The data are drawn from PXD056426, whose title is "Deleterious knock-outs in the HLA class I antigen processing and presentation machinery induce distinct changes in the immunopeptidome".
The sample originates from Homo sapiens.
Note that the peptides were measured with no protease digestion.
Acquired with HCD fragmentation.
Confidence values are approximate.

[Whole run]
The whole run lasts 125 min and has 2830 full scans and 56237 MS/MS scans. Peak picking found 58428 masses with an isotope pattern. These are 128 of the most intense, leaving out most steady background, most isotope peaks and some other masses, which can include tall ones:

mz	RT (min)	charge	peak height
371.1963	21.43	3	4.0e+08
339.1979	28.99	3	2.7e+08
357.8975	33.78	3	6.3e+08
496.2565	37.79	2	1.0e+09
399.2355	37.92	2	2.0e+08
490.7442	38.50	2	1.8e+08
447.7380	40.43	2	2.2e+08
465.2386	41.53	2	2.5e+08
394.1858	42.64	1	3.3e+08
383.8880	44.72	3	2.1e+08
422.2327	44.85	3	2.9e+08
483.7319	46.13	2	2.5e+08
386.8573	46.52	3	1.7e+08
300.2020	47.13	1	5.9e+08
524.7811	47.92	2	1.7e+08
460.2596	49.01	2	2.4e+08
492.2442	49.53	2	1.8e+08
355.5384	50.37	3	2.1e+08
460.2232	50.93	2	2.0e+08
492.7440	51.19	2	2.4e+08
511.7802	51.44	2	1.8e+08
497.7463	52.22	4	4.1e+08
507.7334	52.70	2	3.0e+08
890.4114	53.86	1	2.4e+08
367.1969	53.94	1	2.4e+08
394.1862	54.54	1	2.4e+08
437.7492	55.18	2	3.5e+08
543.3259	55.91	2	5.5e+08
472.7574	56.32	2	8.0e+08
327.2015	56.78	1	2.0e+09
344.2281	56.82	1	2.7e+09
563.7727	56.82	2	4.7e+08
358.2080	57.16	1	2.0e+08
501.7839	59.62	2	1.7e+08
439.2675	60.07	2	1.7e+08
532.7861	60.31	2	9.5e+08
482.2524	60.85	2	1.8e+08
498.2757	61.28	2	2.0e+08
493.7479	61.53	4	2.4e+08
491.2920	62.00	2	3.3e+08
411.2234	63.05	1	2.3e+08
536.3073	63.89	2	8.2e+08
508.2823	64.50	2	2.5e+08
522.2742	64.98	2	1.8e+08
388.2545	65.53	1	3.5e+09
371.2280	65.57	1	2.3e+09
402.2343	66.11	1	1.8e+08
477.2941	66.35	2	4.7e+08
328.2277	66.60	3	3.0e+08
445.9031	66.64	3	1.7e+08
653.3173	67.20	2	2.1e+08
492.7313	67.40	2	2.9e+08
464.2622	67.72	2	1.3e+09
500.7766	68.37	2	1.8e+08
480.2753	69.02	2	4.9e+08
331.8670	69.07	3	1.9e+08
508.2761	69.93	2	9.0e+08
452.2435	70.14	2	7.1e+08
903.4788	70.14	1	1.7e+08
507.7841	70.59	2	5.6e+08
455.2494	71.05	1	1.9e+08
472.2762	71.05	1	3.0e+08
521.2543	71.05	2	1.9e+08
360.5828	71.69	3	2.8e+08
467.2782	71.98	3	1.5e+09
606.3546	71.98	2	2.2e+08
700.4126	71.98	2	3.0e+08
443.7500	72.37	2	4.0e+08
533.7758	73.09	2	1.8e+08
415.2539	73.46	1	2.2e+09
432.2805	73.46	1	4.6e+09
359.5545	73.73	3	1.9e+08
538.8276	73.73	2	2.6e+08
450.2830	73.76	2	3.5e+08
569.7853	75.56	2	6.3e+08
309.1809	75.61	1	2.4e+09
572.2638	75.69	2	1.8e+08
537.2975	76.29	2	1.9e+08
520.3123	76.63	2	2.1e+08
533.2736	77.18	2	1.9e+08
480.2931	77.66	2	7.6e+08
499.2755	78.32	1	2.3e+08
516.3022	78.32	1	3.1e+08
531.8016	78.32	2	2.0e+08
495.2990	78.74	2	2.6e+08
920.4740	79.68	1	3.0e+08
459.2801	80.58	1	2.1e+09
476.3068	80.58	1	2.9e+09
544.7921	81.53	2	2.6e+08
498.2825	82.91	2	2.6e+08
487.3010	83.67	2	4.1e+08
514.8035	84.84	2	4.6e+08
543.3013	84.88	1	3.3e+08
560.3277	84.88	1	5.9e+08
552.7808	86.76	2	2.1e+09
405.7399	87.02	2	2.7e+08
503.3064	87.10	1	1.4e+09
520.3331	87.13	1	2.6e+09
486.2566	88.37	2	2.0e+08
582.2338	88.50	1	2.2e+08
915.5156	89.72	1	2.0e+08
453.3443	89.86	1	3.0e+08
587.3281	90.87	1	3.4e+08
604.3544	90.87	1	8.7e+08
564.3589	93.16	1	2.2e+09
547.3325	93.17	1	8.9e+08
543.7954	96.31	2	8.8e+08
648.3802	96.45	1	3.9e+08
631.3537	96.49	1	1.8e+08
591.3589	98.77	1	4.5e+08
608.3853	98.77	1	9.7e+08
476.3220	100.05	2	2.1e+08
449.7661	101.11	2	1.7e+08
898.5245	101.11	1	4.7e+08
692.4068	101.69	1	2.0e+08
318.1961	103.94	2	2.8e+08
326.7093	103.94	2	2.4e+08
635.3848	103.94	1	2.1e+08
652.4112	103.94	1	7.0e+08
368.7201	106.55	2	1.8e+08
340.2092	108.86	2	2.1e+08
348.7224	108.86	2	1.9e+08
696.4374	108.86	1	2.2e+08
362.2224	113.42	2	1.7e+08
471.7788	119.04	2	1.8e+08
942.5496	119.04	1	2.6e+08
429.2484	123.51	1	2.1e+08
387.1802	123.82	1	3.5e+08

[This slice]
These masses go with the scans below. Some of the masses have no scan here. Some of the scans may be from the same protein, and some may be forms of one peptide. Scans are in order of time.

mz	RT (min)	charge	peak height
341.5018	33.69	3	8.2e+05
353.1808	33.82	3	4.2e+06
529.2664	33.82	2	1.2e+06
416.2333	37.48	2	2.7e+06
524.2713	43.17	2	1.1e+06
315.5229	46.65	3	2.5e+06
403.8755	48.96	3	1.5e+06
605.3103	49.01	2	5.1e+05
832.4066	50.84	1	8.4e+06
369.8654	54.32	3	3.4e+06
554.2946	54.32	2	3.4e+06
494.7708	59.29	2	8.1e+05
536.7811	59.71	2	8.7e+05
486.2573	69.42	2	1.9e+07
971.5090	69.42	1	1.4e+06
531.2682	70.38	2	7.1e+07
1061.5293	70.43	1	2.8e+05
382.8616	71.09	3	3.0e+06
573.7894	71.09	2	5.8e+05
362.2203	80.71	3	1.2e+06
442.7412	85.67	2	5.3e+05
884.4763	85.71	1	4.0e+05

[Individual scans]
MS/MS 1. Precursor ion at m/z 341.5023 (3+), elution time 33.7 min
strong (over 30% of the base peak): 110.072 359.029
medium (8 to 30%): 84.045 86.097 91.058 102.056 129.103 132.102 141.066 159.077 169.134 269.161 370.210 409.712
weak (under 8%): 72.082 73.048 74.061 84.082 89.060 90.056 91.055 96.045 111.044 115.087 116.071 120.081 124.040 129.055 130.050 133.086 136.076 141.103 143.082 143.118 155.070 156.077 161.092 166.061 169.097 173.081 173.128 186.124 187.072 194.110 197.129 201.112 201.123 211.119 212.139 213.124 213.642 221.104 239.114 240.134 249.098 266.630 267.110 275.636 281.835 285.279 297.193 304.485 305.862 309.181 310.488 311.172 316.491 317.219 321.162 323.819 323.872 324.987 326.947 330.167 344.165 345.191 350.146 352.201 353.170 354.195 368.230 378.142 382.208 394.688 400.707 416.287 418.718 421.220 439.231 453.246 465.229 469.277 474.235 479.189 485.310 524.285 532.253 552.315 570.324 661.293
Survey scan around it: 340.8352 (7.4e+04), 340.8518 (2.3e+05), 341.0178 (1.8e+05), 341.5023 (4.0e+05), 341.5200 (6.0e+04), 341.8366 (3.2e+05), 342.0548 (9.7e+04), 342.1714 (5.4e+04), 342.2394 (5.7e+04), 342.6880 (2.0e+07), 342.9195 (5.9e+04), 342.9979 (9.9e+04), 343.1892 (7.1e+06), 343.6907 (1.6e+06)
Proposed sequence: GEEHTVTHL
Match confidence: very strong
Source protein: Tyrosine-protein phosphatase non-receptor type 3 (PTPN3, P26045)
Peaks accounted for: 72.082: Imm-V; 74.061: Imm-T; 84.045: Imm-E-H2O; 86.097: Imm-L/I; 102.056: Imm-E; 110.072: Imm-H; 132.102: y1; 159.077: a2; 187.072: b2; 269.161: y2; 345.191: y6-H2O++; 352.201: y3-H2O; 354.195: y6++; 370.210: y3; 409.712: y7-H2O++; 418.718: y7++; 439.231: internal HTVT; 469.277: y4; 474.235: y8-H2O++; 552.315: y5-H2O; 570.324: y5

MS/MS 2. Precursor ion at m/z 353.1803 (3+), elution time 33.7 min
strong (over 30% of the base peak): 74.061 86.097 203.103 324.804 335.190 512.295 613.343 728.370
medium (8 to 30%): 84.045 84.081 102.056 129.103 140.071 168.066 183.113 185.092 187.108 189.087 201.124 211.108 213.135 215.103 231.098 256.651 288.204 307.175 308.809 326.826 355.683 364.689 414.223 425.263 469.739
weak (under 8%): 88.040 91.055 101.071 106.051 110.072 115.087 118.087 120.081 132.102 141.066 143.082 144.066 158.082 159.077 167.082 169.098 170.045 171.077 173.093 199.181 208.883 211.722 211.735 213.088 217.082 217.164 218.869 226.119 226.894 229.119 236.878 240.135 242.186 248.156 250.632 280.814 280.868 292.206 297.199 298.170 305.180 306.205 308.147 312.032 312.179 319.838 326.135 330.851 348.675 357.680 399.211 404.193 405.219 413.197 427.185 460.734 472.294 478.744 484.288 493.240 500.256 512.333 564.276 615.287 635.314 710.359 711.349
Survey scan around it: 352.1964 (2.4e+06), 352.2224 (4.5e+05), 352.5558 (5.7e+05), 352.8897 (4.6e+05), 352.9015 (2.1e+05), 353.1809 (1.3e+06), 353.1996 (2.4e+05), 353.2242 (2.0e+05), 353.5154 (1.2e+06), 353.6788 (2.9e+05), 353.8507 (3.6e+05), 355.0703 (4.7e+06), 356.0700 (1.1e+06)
Proposed sequence: TEVDTSHRL
Match confidence: very strong
Source protein: Tetratricopeptide repeat protein 21B (TTC21B, Q7Z4L5)
Peaks accounted for: 74.061: a1; 84.045: Imm-E-H2O; 86.097: Imm-L/I; 88.040: Imm-D; 102.056: Imm-E; 110.072: Imm-H; 132.102: y1; 171.077: internal TS-H2O; 187.108: internal VD-CO; 189.087: internal TS; 201.124: internal EV-CO; 203.103: a2; 211.108: internal EV-H2O; 213.088: b2-H2O; 213.135: y3++; 215.103: internal VD; 217.082: internal DT; 229.119: internal EV; 231.098: b2; 256.651: y4++; 288.204: y2; 298.170: y5-H2O++; 307.175: y5++; 355.683: y6-H2O++; 364.689: y6++; 405.219: y7-H2O++; 414.223: y7++; 425.263: y3; 427.185: b4-H2O; 469.739: y8-H2O++; 478.744: y8++; 512.295: y4; 613.343: y5; 710.359: y6-H2O; 711.349: y6-NH3; 728.370: y6

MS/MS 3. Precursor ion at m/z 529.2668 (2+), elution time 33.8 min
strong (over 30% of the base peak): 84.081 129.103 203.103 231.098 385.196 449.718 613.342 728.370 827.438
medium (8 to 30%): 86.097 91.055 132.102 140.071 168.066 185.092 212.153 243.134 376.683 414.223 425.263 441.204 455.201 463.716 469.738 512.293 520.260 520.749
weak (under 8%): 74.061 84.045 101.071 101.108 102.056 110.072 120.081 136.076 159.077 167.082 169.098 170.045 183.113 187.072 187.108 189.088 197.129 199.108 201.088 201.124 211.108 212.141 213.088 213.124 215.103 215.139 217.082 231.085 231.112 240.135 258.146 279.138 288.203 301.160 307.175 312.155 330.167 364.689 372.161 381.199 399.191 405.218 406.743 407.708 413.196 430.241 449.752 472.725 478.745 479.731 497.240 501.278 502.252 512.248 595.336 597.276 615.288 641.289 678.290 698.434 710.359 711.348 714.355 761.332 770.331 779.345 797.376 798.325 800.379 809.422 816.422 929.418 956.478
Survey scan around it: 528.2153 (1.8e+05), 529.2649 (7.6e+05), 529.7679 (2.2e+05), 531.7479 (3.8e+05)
The same neutral mass as scan 2, at another charge and at about the same time. The peaks in common include scan 2's y3, y4, y5, y5++, y6, y6++, y7++ and y8++.
Proposed sequence: TEVDTSHRL
Match confidence: very strong
Source protein: Tetratricopeptide repeat protein 21B (TTC21B, Q7Z4L5)
Peaks accounted for: 74.061: a1; 84.045: Imm-E-H2O; 86.097: Imm-L/I; 102.056: Imm-E; 110.072: Imm-H; 132.102: y1; 187.108: internal VD-CO; 189.088: internal TS; 203.103: a2; 213.088: b2-H2O; 215.103: internal VD; 217.082: internal DT; 231.098: b2; 288.203: y2; 307.175: y5++; 312.155: b3-H2O; 330.167: b3; 364.689: y6++; 381.199: internal SHR; 405.218: y7-H2O++; 414.223: y7++; 425.263: y3; 463.716: b8++; 469.738: y8-H2O++; 478.745: y8++; 512.293: y4; 520.260: parent-H2O++; 595.336: y5-H2O; 613.342: y5; 710.359: y6-H2O; 711.348: y6-NH3; 728.370: y6; 770.331: b7; 809.422: y7-H2O; 827.438: y7; 956.478: y8

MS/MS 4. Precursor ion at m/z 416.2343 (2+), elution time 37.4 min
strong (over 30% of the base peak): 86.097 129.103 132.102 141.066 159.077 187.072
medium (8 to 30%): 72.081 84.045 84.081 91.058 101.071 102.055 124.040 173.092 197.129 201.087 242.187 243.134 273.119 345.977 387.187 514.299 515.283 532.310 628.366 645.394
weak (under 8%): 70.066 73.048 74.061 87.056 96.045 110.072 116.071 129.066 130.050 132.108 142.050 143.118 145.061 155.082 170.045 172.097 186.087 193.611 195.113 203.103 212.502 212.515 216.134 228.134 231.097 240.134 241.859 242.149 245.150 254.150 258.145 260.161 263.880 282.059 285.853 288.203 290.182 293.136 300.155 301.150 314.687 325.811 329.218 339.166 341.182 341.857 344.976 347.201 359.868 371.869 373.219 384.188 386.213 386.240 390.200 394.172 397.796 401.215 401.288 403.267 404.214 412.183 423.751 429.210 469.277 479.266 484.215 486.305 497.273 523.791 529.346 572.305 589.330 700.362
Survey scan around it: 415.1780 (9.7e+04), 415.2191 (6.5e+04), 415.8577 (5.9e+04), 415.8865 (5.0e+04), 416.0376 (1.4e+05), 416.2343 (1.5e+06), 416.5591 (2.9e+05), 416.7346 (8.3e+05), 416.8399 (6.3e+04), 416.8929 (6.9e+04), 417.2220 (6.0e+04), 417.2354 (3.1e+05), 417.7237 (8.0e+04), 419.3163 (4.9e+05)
Proposed sequence: GEIKSGQL
Match confidence: very strong
Source protein: Biotin--protein ligase (HLCS, P50747)
Peaks accounted for: 84.045: Imm-E-H2O; 84.081: Imm-K-NH3; 86.097: Imm-L/I; 101.071: Imm-Q; 102.055: Imm-E; 132.102: y1; 145.061: internal SG; 159.077: a2; 186.087: internal GQ; 187.072: b2; 216.134: internal KS; 242.149: y2-H2O; 242.187: internal IK; 243.134: y2-NH3; 258.145: b5++; 260.161: y2; 273.119: internal SGQ; 300.155: b3; 314.687: y6-NH3++; 329.218: internal IKS; 386.240: internal IKSG; 387.187: y4-NH3; 401.215: internal KSGQ; 404.214: y4; 497.273: b5-H2O; 514.299: y5-H2O; 515.283: b5; 532.310: y5; 572.305: b6; 628.366: y6-NH3; 645.394: y6; 700.362: b7

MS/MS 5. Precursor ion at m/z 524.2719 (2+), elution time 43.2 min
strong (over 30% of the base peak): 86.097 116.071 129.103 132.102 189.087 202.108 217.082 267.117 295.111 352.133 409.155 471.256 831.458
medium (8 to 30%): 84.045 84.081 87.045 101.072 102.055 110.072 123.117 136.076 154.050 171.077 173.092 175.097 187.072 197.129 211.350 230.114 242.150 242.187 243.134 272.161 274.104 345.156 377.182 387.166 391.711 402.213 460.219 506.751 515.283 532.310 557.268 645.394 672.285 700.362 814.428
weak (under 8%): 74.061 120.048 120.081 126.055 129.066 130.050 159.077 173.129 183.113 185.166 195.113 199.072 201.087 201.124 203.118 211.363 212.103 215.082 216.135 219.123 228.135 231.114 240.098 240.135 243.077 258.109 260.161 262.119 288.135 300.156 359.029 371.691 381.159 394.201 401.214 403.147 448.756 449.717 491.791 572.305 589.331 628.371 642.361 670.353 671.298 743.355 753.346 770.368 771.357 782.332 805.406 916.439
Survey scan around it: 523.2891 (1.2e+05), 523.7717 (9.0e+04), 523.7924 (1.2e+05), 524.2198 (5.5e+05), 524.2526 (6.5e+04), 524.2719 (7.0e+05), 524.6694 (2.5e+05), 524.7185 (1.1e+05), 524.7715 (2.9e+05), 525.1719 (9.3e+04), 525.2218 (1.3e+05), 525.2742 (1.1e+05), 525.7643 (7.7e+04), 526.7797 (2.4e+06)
Compared with scan 4, the neutral mass is about 216.08 Da heavier. The peaks in common include that scan's y1, y2, y5 and y6. Moved by the same mass: that scan's b2 to 403.147 (b4 here), b7 to 916.439 (b9 here).
Proposed sequence: SEGEIKSGQL
Match confidence: very strong
Source protein: Biotin--protein ligase (HLCS, P50747)
Peaks accounted for: 84.045: Imm-E-H2O; 84.081: Imm-K-NH3; 86.097: Imm-L/I; 101.072: Imm-Q; 102.055: Imm-E; 132.102: y1; 189.087: a2; 199.072: b2-H2O; 217.082: b2; 242.150: y2-H2O; 243.134: y2-NH3; 260.161: y2; 274.104: b3; 300.156: y3-NH3; 401.214: internal KSGQ; 403.147: b4; 449.717: b9-H2O++; 515.283: y5-NH3; 532.310: y5; 628.371: y6-NH3; 645.394: y6; 770.368: b8-H2O; 771.357: b8-NH3; 814.428: y8-NH3; 831.458: y8; 916.439: b9

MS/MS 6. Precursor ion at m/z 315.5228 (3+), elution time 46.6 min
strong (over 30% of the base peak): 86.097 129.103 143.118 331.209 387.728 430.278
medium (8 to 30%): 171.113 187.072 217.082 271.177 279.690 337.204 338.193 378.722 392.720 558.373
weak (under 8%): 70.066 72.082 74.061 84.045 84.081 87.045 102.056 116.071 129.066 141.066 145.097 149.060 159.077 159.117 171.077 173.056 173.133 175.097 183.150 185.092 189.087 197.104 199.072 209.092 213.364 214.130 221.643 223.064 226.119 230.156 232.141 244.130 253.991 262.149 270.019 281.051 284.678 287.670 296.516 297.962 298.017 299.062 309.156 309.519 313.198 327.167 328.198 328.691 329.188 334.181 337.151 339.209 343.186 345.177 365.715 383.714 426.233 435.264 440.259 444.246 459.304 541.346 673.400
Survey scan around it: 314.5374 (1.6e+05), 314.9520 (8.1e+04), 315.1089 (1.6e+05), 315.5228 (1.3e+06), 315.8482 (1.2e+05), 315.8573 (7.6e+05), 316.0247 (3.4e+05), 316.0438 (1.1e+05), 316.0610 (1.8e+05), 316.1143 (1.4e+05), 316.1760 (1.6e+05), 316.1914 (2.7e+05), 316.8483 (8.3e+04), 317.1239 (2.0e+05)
Proposed sequence: GLTDKVGRV
Match confidence: very strong
Source protein: DNA-directed RNA polymerase I subunit RPA1 (POLR1A, O95602)
Peaks accounted for: 72.082: Imm-V; 74.061: Imm-T; 84.081: Imm-K-NH3; 86.097: Imm-L/I; 143.118: a2; 171.113: b2; 189.087: internal TD-CO; 199.072: internal TD-H2O; 214.130: internal GR; 217.082: internal TD; 244.130: internal DK; 271.177: y5-NH3++; 279.690: y5++; 296.516: y8+++; 309.519: parent-H2O+++; 313.198: y3-H2O; 327.167: internal TDK-H2O; 328.198: y6-H2O++; 328.691: y6-NH3++; 331.209: y3; 337.204: y6++; 345.177: internal TDK; 378.722: y7-H2O++; 387.728: y7++; 430.278: y4; 435.264: y8-H2O++; 444.246: internal TDKV; 541.346: y5-NH3; 558.373: y5; 673.400: y6

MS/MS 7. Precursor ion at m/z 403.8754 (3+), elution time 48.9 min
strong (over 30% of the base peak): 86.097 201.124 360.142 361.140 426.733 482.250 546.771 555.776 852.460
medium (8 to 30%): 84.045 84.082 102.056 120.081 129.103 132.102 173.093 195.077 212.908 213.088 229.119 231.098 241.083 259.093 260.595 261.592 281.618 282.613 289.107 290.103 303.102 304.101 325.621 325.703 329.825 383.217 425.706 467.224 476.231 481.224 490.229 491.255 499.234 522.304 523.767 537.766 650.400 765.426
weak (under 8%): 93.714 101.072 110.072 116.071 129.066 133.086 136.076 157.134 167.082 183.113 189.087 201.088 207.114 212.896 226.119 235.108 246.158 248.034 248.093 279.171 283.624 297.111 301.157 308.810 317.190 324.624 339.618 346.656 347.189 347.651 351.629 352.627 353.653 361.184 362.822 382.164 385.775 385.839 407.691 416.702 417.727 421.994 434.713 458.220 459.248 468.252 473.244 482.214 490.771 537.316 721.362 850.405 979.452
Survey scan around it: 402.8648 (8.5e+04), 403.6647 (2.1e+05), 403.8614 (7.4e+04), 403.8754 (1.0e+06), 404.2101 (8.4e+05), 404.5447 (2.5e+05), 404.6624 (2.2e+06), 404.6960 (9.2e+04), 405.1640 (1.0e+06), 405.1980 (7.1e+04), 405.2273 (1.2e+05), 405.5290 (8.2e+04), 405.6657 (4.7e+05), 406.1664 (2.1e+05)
Proposed sequence: VEESDKRSFL
Match confidence: very strong
Source protein: ATP-dependent RNA helicase DDX3X (DDX3X, O00571)
Peaks accounted for: 84.045: Imm-E-H2O; 84.082: Imm-K-NH3; 86.097: Imm-L/I; 102.056: Imm-E; 120.081: Imm-F; 132.102: y1; 201.124: a2; 207.114: internal SF-CO; 229.119: b2; 231.098: internal EE-CO; 235.108: internal SF; 241.083: internal EE-H2O; 259.093: internal EE; 279.171: y2; 317.190: y5-NH3++; 325.703: y5++; 383.217: y6++; 417.727: y7-H2O++; 426.733: y7++; 482.250: y8-H2O++; 491.255: y8++; 522.304: y4; 546.771: y9-H2O++; 555.776: y9++; 650.400: y5; 765.426: y6; 852.460: y7

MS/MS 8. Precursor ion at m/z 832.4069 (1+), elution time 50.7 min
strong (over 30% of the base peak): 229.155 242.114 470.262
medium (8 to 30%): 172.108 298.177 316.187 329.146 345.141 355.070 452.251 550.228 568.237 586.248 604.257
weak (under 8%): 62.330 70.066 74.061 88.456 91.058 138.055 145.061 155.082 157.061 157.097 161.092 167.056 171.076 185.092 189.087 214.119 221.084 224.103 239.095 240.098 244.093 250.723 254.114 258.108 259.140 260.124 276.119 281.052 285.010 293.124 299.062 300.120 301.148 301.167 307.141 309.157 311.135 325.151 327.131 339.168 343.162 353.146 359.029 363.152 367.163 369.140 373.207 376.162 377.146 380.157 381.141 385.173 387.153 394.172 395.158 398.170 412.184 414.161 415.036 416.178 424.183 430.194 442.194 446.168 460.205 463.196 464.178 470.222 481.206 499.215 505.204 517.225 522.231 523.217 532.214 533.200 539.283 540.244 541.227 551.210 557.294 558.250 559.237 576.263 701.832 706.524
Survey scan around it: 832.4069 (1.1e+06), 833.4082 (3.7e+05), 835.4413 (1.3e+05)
Proposed sequence: TSSSPGSPL
Match confidence: weak
Competing matches: TSSSPGSPI, weak
Source protein: Plasma membrane calcium-transporting ATPase 1 (ATP2B1, P20020) (or a close relative)
Fragments explained for the first candidate: 70.066: Imm-P; 74.061: a1; 145.061: internal GS; 155.082: internal PG; 157.097: internal SP-CO; 161.092: a2; 185.092: internal SP; 189.087: b2; 224.103: internal SPG-H2O; 229.155: y2; 242.114: internal SPG; 276.119: b3; 298.177: y3-H2O; 316.187: y3; 329.146: internal SSPG; 339.168: internal PGSP; 345.141: b4-H2O; 363.152: b4; 373.207: y4; 442.194: b5-H2O; 452.251: y5-H2O; 460.205: b5; 470.262: y5; 499.215: b6-H2O; 517.225: b6; 539.283: y6-H2O; 557.294: y6; 576.263: a7; 586.248: b7-H2O; 604.257: b7

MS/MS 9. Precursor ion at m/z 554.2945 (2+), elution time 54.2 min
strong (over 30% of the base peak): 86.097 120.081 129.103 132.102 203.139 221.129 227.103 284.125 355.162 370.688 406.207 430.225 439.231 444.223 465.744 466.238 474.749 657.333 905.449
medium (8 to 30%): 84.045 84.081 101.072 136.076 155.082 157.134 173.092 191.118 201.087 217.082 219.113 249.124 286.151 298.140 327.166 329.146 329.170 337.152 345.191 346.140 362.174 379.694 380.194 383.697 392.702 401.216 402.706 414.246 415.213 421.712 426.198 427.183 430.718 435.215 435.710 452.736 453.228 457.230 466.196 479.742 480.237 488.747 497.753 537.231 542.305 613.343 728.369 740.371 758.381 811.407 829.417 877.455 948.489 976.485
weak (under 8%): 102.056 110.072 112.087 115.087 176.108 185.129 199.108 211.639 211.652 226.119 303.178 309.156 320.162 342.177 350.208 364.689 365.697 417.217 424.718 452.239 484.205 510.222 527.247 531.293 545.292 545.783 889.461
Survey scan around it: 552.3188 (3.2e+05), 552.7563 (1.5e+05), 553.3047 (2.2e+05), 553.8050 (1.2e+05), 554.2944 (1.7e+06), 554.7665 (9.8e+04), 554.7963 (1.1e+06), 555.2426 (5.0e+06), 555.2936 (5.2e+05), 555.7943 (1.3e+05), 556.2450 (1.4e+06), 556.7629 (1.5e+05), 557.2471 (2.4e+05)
Proposed sequence: REKQDTFAL
Match confidence: very strong
Source protein: 3-ketoacyl-CoA thiolase, peroxisomal (ACAA1, P09110)
Peaks accounted for: 84.045: Imm-E-H2O; 84.081: Imm-K-NH3; 86.097: Imm-L/I; 101.072: Imm-Q; 102.056: Imm-E; 112.087: Imm-R-NH3; 120.081: Imm-F; 132.102: y1; 185.129: y2-H2O; 203.139: y2; 286.151: b2; 320.162: b5-H2O++; 329.170: b5++; 350.208: y3; 370.688: b6-H2O++; 379.694: b6++; 414.246: b3; 444.223: b7-H2O++; 453.228: b7++; 479.742: b8-H2O++; 480.237: b8-NH3++; 488.747: b8++; 542.305: b4; 545.292: parent-H2O++; 545.783: parent-NH3++; 657.333: b5; 740.371: b6-H2O; 758.381: b6; 877.455: a7; 905.449: b7; 948.489: a8; 976.485: b8

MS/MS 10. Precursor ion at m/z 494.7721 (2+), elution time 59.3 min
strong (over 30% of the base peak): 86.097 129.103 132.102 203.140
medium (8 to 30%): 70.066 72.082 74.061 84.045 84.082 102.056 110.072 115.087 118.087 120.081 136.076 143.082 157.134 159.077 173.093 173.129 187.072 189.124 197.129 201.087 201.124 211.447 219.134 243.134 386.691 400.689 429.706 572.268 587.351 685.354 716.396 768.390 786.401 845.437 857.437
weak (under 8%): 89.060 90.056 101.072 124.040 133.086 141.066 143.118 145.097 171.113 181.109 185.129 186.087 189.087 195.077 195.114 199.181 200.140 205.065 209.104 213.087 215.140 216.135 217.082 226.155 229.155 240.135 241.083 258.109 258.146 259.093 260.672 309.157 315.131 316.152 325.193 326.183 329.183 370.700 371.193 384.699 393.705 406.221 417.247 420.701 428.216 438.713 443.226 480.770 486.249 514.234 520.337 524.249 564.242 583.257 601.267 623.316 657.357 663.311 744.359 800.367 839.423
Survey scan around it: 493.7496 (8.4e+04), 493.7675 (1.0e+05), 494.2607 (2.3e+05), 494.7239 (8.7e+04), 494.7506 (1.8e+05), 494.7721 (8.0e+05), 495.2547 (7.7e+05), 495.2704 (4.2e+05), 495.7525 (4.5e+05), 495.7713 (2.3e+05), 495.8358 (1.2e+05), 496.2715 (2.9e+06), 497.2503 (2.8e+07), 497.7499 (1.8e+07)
Proposed sequence: KEGQELTAL
Match confidence: very strong
Source protein: Protein PALS1 (PALS1, Q8N3R9)
Peaks accounted for: 74.061: Imm-T; 84.045: Imm-E-H2O; 84.082: Imm-K-NH3; 86.097: Imm-L/I; 101.072: Imm-Q; 102.056: Imm-E; 132.102: y1; 185.129: y2-H2O; 203.140: y2; 240.135: b2-H2O; 258.146: b2; 315.131: internal EGQ; 371.193: internal QEL; 384.699: b7-H2O++; 393.705: b7++; 428.216: internal GQEL; 443.226: b4; 572.268: b5; 657.357: a6; 685.354: b6; 768.390: b7-H2O; 786.401: b7; 839.423: b8-H2O; 857.437: b8

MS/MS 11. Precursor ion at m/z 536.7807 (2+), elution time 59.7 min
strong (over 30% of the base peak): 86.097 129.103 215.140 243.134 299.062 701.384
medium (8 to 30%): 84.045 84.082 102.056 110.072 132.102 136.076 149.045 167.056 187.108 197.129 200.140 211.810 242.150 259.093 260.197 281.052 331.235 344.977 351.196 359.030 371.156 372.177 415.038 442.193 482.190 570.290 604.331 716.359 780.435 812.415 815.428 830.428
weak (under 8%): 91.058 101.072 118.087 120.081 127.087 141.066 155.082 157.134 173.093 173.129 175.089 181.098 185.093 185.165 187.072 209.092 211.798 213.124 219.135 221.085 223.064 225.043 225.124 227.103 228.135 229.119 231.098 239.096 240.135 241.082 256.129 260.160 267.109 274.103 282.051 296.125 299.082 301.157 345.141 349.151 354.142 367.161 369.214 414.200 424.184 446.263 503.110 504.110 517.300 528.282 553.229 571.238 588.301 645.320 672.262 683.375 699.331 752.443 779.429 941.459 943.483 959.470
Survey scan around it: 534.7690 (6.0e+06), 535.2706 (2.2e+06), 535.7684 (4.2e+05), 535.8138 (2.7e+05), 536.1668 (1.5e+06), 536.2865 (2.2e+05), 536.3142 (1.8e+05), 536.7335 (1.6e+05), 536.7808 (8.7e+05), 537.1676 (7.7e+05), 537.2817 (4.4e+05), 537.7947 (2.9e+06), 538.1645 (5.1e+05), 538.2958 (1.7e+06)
Proposed sequence: LEEPSADAKL
Match confidence: very strong
Source protein: Histone-lysine N-methyltransferase, H3 lysine-79 specific (DOT1L, Q8TEK3)
Peaks accounted for: 84.045: Imm-E-H2O; 84.082: Imm-K-NH3; 86.097: Imm-L/I; 102.056: Imm-E; 132.102: y1; 215.140: a2; 225.124: b2-H2O; 243.134: b2; 256.129: internal PSA; 260.197: y2; 274.103: internal SAD; 331.235: y3; 345.141: internal SADA; 351.196: y7++; 371.156: internal PSAD; 372.177: b3; 442.193: internal PSADA; 446.263: y4; 517.300: y5; 570.290: internal PSADAK; 604.331: y6; 683.375: y7-H2O; 701.384: y7; 812.415: y8-H2O; 830.428: y8; 941.459: b9; 959.470: y9

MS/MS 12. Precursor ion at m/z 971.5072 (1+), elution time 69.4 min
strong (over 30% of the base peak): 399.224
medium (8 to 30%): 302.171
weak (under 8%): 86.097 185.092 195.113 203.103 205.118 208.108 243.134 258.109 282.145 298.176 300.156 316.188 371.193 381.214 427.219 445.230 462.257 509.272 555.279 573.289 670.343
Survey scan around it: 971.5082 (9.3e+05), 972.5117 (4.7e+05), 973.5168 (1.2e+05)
Proposed sequence: TTLEQPPSV
Match confidence: strong
Peaks accounted for: 86.097: Imm-L/I; 185.092: internal PS; 195.113: internal PP; 203.103: b2; 205.118: y2; 243.134: internal LE; 258.109: internal EQ; 282.145: internal PPS; 302.171: y3; 316.188: b3; 371.193: internal LEQ; 381.214: y4-H2O; 399.224: y4; 427.219: b4-H2O; 445.230: b4; 509.272: y5-H2O; 555.279: b5-H2O; 573.289: b5; 670.343: b6

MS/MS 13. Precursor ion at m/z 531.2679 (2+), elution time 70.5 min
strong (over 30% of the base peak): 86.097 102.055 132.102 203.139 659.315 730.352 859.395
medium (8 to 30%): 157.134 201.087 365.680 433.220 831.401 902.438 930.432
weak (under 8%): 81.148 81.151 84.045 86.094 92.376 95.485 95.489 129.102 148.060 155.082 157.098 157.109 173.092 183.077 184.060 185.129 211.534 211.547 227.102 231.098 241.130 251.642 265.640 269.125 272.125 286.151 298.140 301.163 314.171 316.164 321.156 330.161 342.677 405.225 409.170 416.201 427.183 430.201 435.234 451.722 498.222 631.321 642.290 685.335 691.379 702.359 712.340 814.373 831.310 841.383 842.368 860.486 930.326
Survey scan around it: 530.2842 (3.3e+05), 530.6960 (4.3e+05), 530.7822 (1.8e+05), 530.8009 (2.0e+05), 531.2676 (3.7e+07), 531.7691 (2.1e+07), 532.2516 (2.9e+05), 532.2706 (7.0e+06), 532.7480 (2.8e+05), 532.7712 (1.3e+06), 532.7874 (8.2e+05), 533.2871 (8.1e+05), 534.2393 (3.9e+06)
Proposed sequence: REFPEAEAL
Match confidence: very strong
Source protein: TBC1 domain family member 16 (TBC1D16, Q8TBP0)
Peaks accounted for: 84.045: Imm-E-H2O; 86.097: Imm-L/I; 102.055: Imm-E; 132.102: y1; 173.092: internal EA-CO; 183.077: internal EA-H2O; 185.129: y2-H2O; 201.087: internal EA; 203.139: y2; 227.102: internal PE; 265.640: b4++; 269.125: b2-NH3; 272.125: internal AEA; 286.151: b2; 298.140: internal PEA; 314.171: y3-H2O; 321.156: b5-H2O++; 330.161: b5++; 365.680: b6++; 405.225: a3; 427.183: internal PEAE; 430.201: b7++; 433.220: b3; 498.222: internal PEAEA; 631.321: a5; 642.290: b5-NH3; 659.315: b5; 702.359: a6; 712.340: b6-H2O; 730.352: b6; 831.401: a7; 841.383: b7-H2O; 842.368: b7-NH3; 859.395: b7; 902.438: a8; 930.432: b8

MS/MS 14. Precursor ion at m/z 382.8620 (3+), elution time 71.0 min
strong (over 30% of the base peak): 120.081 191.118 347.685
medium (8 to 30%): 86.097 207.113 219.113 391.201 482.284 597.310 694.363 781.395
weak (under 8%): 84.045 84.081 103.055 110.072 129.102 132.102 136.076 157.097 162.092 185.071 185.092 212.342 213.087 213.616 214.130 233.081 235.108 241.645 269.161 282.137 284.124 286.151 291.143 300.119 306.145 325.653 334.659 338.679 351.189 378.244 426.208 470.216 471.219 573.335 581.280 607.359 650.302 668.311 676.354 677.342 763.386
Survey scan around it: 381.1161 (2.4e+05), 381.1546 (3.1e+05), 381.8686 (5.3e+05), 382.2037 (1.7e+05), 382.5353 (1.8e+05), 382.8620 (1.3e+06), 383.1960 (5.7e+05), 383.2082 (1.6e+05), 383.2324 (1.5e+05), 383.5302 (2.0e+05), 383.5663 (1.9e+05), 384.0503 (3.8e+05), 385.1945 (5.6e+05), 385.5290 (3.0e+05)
Proposed sequence: FAFSPDGRHL
Match confidence: very strong
Source protein: Dystrophia myotonica WD repeat-containing protein (DMWD, Q09019)
Peaks accounted for: 86.097: Imm-L/I; 110.072: Imm-H; 120.081: Imm-F; 132.102: y1; 157.097: internal SP-CO; 185.092: internal SP; 191.118: a2; 207.113: internal FS-CO; 213.087: internal PD; 214.130: internal GR; 219.113: b2; 235.108: internal FS; 241.645: y4++; 269.161: y2; 300.119: internal SPD; 306.145: internal AFS; 338.679: y6-H2O++; 347.685: y6++; 351.189: internal GRH; 391.201: y7++; 426.208: internal PDGR; 482.284: y4; 597.310: y5; 676.354: y6-H2O; 677.342: y6-NH3; 694.363: y6; 763.386: y7-H2O; 781.395: y7

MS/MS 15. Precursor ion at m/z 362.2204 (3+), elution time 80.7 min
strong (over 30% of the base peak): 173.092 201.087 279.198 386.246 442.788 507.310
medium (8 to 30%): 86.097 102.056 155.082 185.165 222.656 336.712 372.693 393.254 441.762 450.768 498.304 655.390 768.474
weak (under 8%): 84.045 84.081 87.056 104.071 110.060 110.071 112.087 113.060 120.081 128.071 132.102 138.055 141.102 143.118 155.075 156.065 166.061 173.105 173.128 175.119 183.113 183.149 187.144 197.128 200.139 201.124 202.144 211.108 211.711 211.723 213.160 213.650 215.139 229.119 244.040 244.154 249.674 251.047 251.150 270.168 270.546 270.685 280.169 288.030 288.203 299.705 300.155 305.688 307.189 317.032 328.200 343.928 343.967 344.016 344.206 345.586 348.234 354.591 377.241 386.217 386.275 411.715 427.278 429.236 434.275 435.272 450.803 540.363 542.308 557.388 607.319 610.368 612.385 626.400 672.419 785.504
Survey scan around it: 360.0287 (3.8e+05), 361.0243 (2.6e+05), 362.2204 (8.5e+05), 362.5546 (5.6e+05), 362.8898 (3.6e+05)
Proposed sequence: AEVLDLRRL
Match confidence: very strong
Source protein: DNA-directed RNA polymerase I subunit RPA1 (POLR1A, O95602)
Peaks accounted for: 84.045: Imm-E-H2O; 86.097: Imm-L/I; 102.056: Imm-E; 112.087: Imm-R-NH3; 132.102: y1; 173.092: a2; 185.165: internal VL-CO; 201.087: b2; 201.124: internal EV-CO; 211.108: internal EV-H2O; 213.160: internal VL; 222.656: y3++; 229.119: internal EV; 270.685: y4-NH3++; 279.198: y4++; 288.203: y2; 300.155: b3; 328.200: y5-NH3++; 336.712: y5++; 393.254: y6++; 427.278: y3-NH3; 434.275: y7-NH3++; 442.788: y7++; 498.304: y8-H2O++; 507.310: y8++; 540.363: y4-NH3; 557.388: y4; 655.390: y5-NH3; 672.419: y5; 768.474: y6-NH3; 785.504: y6

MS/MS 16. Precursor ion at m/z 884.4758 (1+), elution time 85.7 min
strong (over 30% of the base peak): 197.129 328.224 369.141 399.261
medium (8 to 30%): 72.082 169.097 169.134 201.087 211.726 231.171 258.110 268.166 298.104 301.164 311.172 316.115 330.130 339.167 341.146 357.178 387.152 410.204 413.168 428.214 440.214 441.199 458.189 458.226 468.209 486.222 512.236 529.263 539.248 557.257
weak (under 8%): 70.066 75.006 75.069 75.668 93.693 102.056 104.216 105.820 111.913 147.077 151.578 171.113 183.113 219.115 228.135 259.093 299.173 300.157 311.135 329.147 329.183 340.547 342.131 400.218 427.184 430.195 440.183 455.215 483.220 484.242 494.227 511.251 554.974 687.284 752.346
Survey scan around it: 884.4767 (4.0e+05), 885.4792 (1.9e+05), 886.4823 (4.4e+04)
Proposed sequence: EEGAVAPVL
Match confidence: very strong
Source protein: Rho family-interacting cell polarization regulator 1 (RIPOR1, Q6ZS17)
Peaks accounted for: 70.066: Imm-P; 72.082: Imm-V; 102.056: a1; 228.135: internal GAV; 231.171: y2; 258.110: internal EGA; 259.093: b2; 268.166: internal VAP; 299.173: internal GAVA; 316.115: b3; 328.224: y3; 357.178: internal EGAV; 369.141: b4-H2O; 387.152: b4; 399.261: y4; 458.226: a5; 468.209: b5-H2O; 486.222: b5; 529.263: a6; 539.248: b6-H2O; 557.257: b6

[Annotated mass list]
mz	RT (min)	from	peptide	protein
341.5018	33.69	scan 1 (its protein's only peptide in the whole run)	GEEHTVTHL	PTPN3 (rests on one peptide)
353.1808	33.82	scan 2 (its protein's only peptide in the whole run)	TEVDTSHRL	TTC21B (rests on one peptide)
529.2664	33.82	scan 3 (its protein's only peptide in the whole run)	TEVDTSHRL	TTC21B (rests on one peptide)
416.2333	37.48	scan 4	GEIKSGQL	HLCS
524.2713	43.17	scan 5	SEGEIKSGQL	HLCS
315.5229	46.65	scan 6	GLTDKVGRV	POLR1A
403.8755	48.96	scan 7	VEESDKRSFL	DDX3X
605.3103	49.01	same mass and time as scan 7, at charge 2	VEESDKRSFL	DDX3X
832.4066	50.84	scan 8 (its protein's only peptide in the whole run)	TSSSPGSPL (I or L uncertain)	ATP2B1 (or a close relative) (rests on one peptide)
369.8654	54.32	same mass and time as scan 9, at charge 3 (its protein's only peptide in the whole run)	REKQDTFAL	ACAA1 (rests on one peptide)
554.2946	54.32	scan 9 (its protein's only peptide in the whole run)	REKQDTFAL	ACAA1 (rests on one peptide)
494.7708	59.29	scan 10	KEGQELTAL	PALS1
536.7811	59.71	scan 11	LEEPSADAKL	DOT1L
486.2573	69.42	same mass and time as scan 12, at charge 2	TTLEQPPSV	-
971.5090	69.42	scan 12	TTLEQPPSV	-
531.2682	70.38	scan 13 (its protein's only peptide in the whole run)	REFPEAEAL	TBC1D16 (rests on one peptide)
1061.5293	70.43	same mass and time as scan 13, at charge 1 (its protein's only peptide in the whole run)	REFPEAEAL	TBC1D16 (rests on one peptide)
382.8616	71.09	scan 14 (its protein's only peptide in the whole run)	FAFSPDGRHL	DMWD (rests on one peptide)
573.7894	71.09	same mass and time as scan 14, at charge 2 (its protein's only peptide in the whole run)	FAFSPDGRHL	DMWD (rests on one peptide)
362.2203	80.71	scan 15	AEVLDLRRL	POLR1A
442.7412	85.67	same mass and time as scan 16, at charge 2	EEGAVAPVL	RIPOR1
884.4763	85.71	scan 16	EEGAVAPVL	RIPOR1

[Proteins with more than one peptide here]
- Scans 4 and 5: 2 peptides of Biotin--protein ligase (HLCS, P50747). These scans cover residues 409-418 of its 726 residues.
- Scans 6 and 15: 2 peptides of DNA-directed RNA polymerase I subunit RPA1 (POLR1A, O95602). These scans cover residues 660-668 and 1592-1600 of its 1720 residues.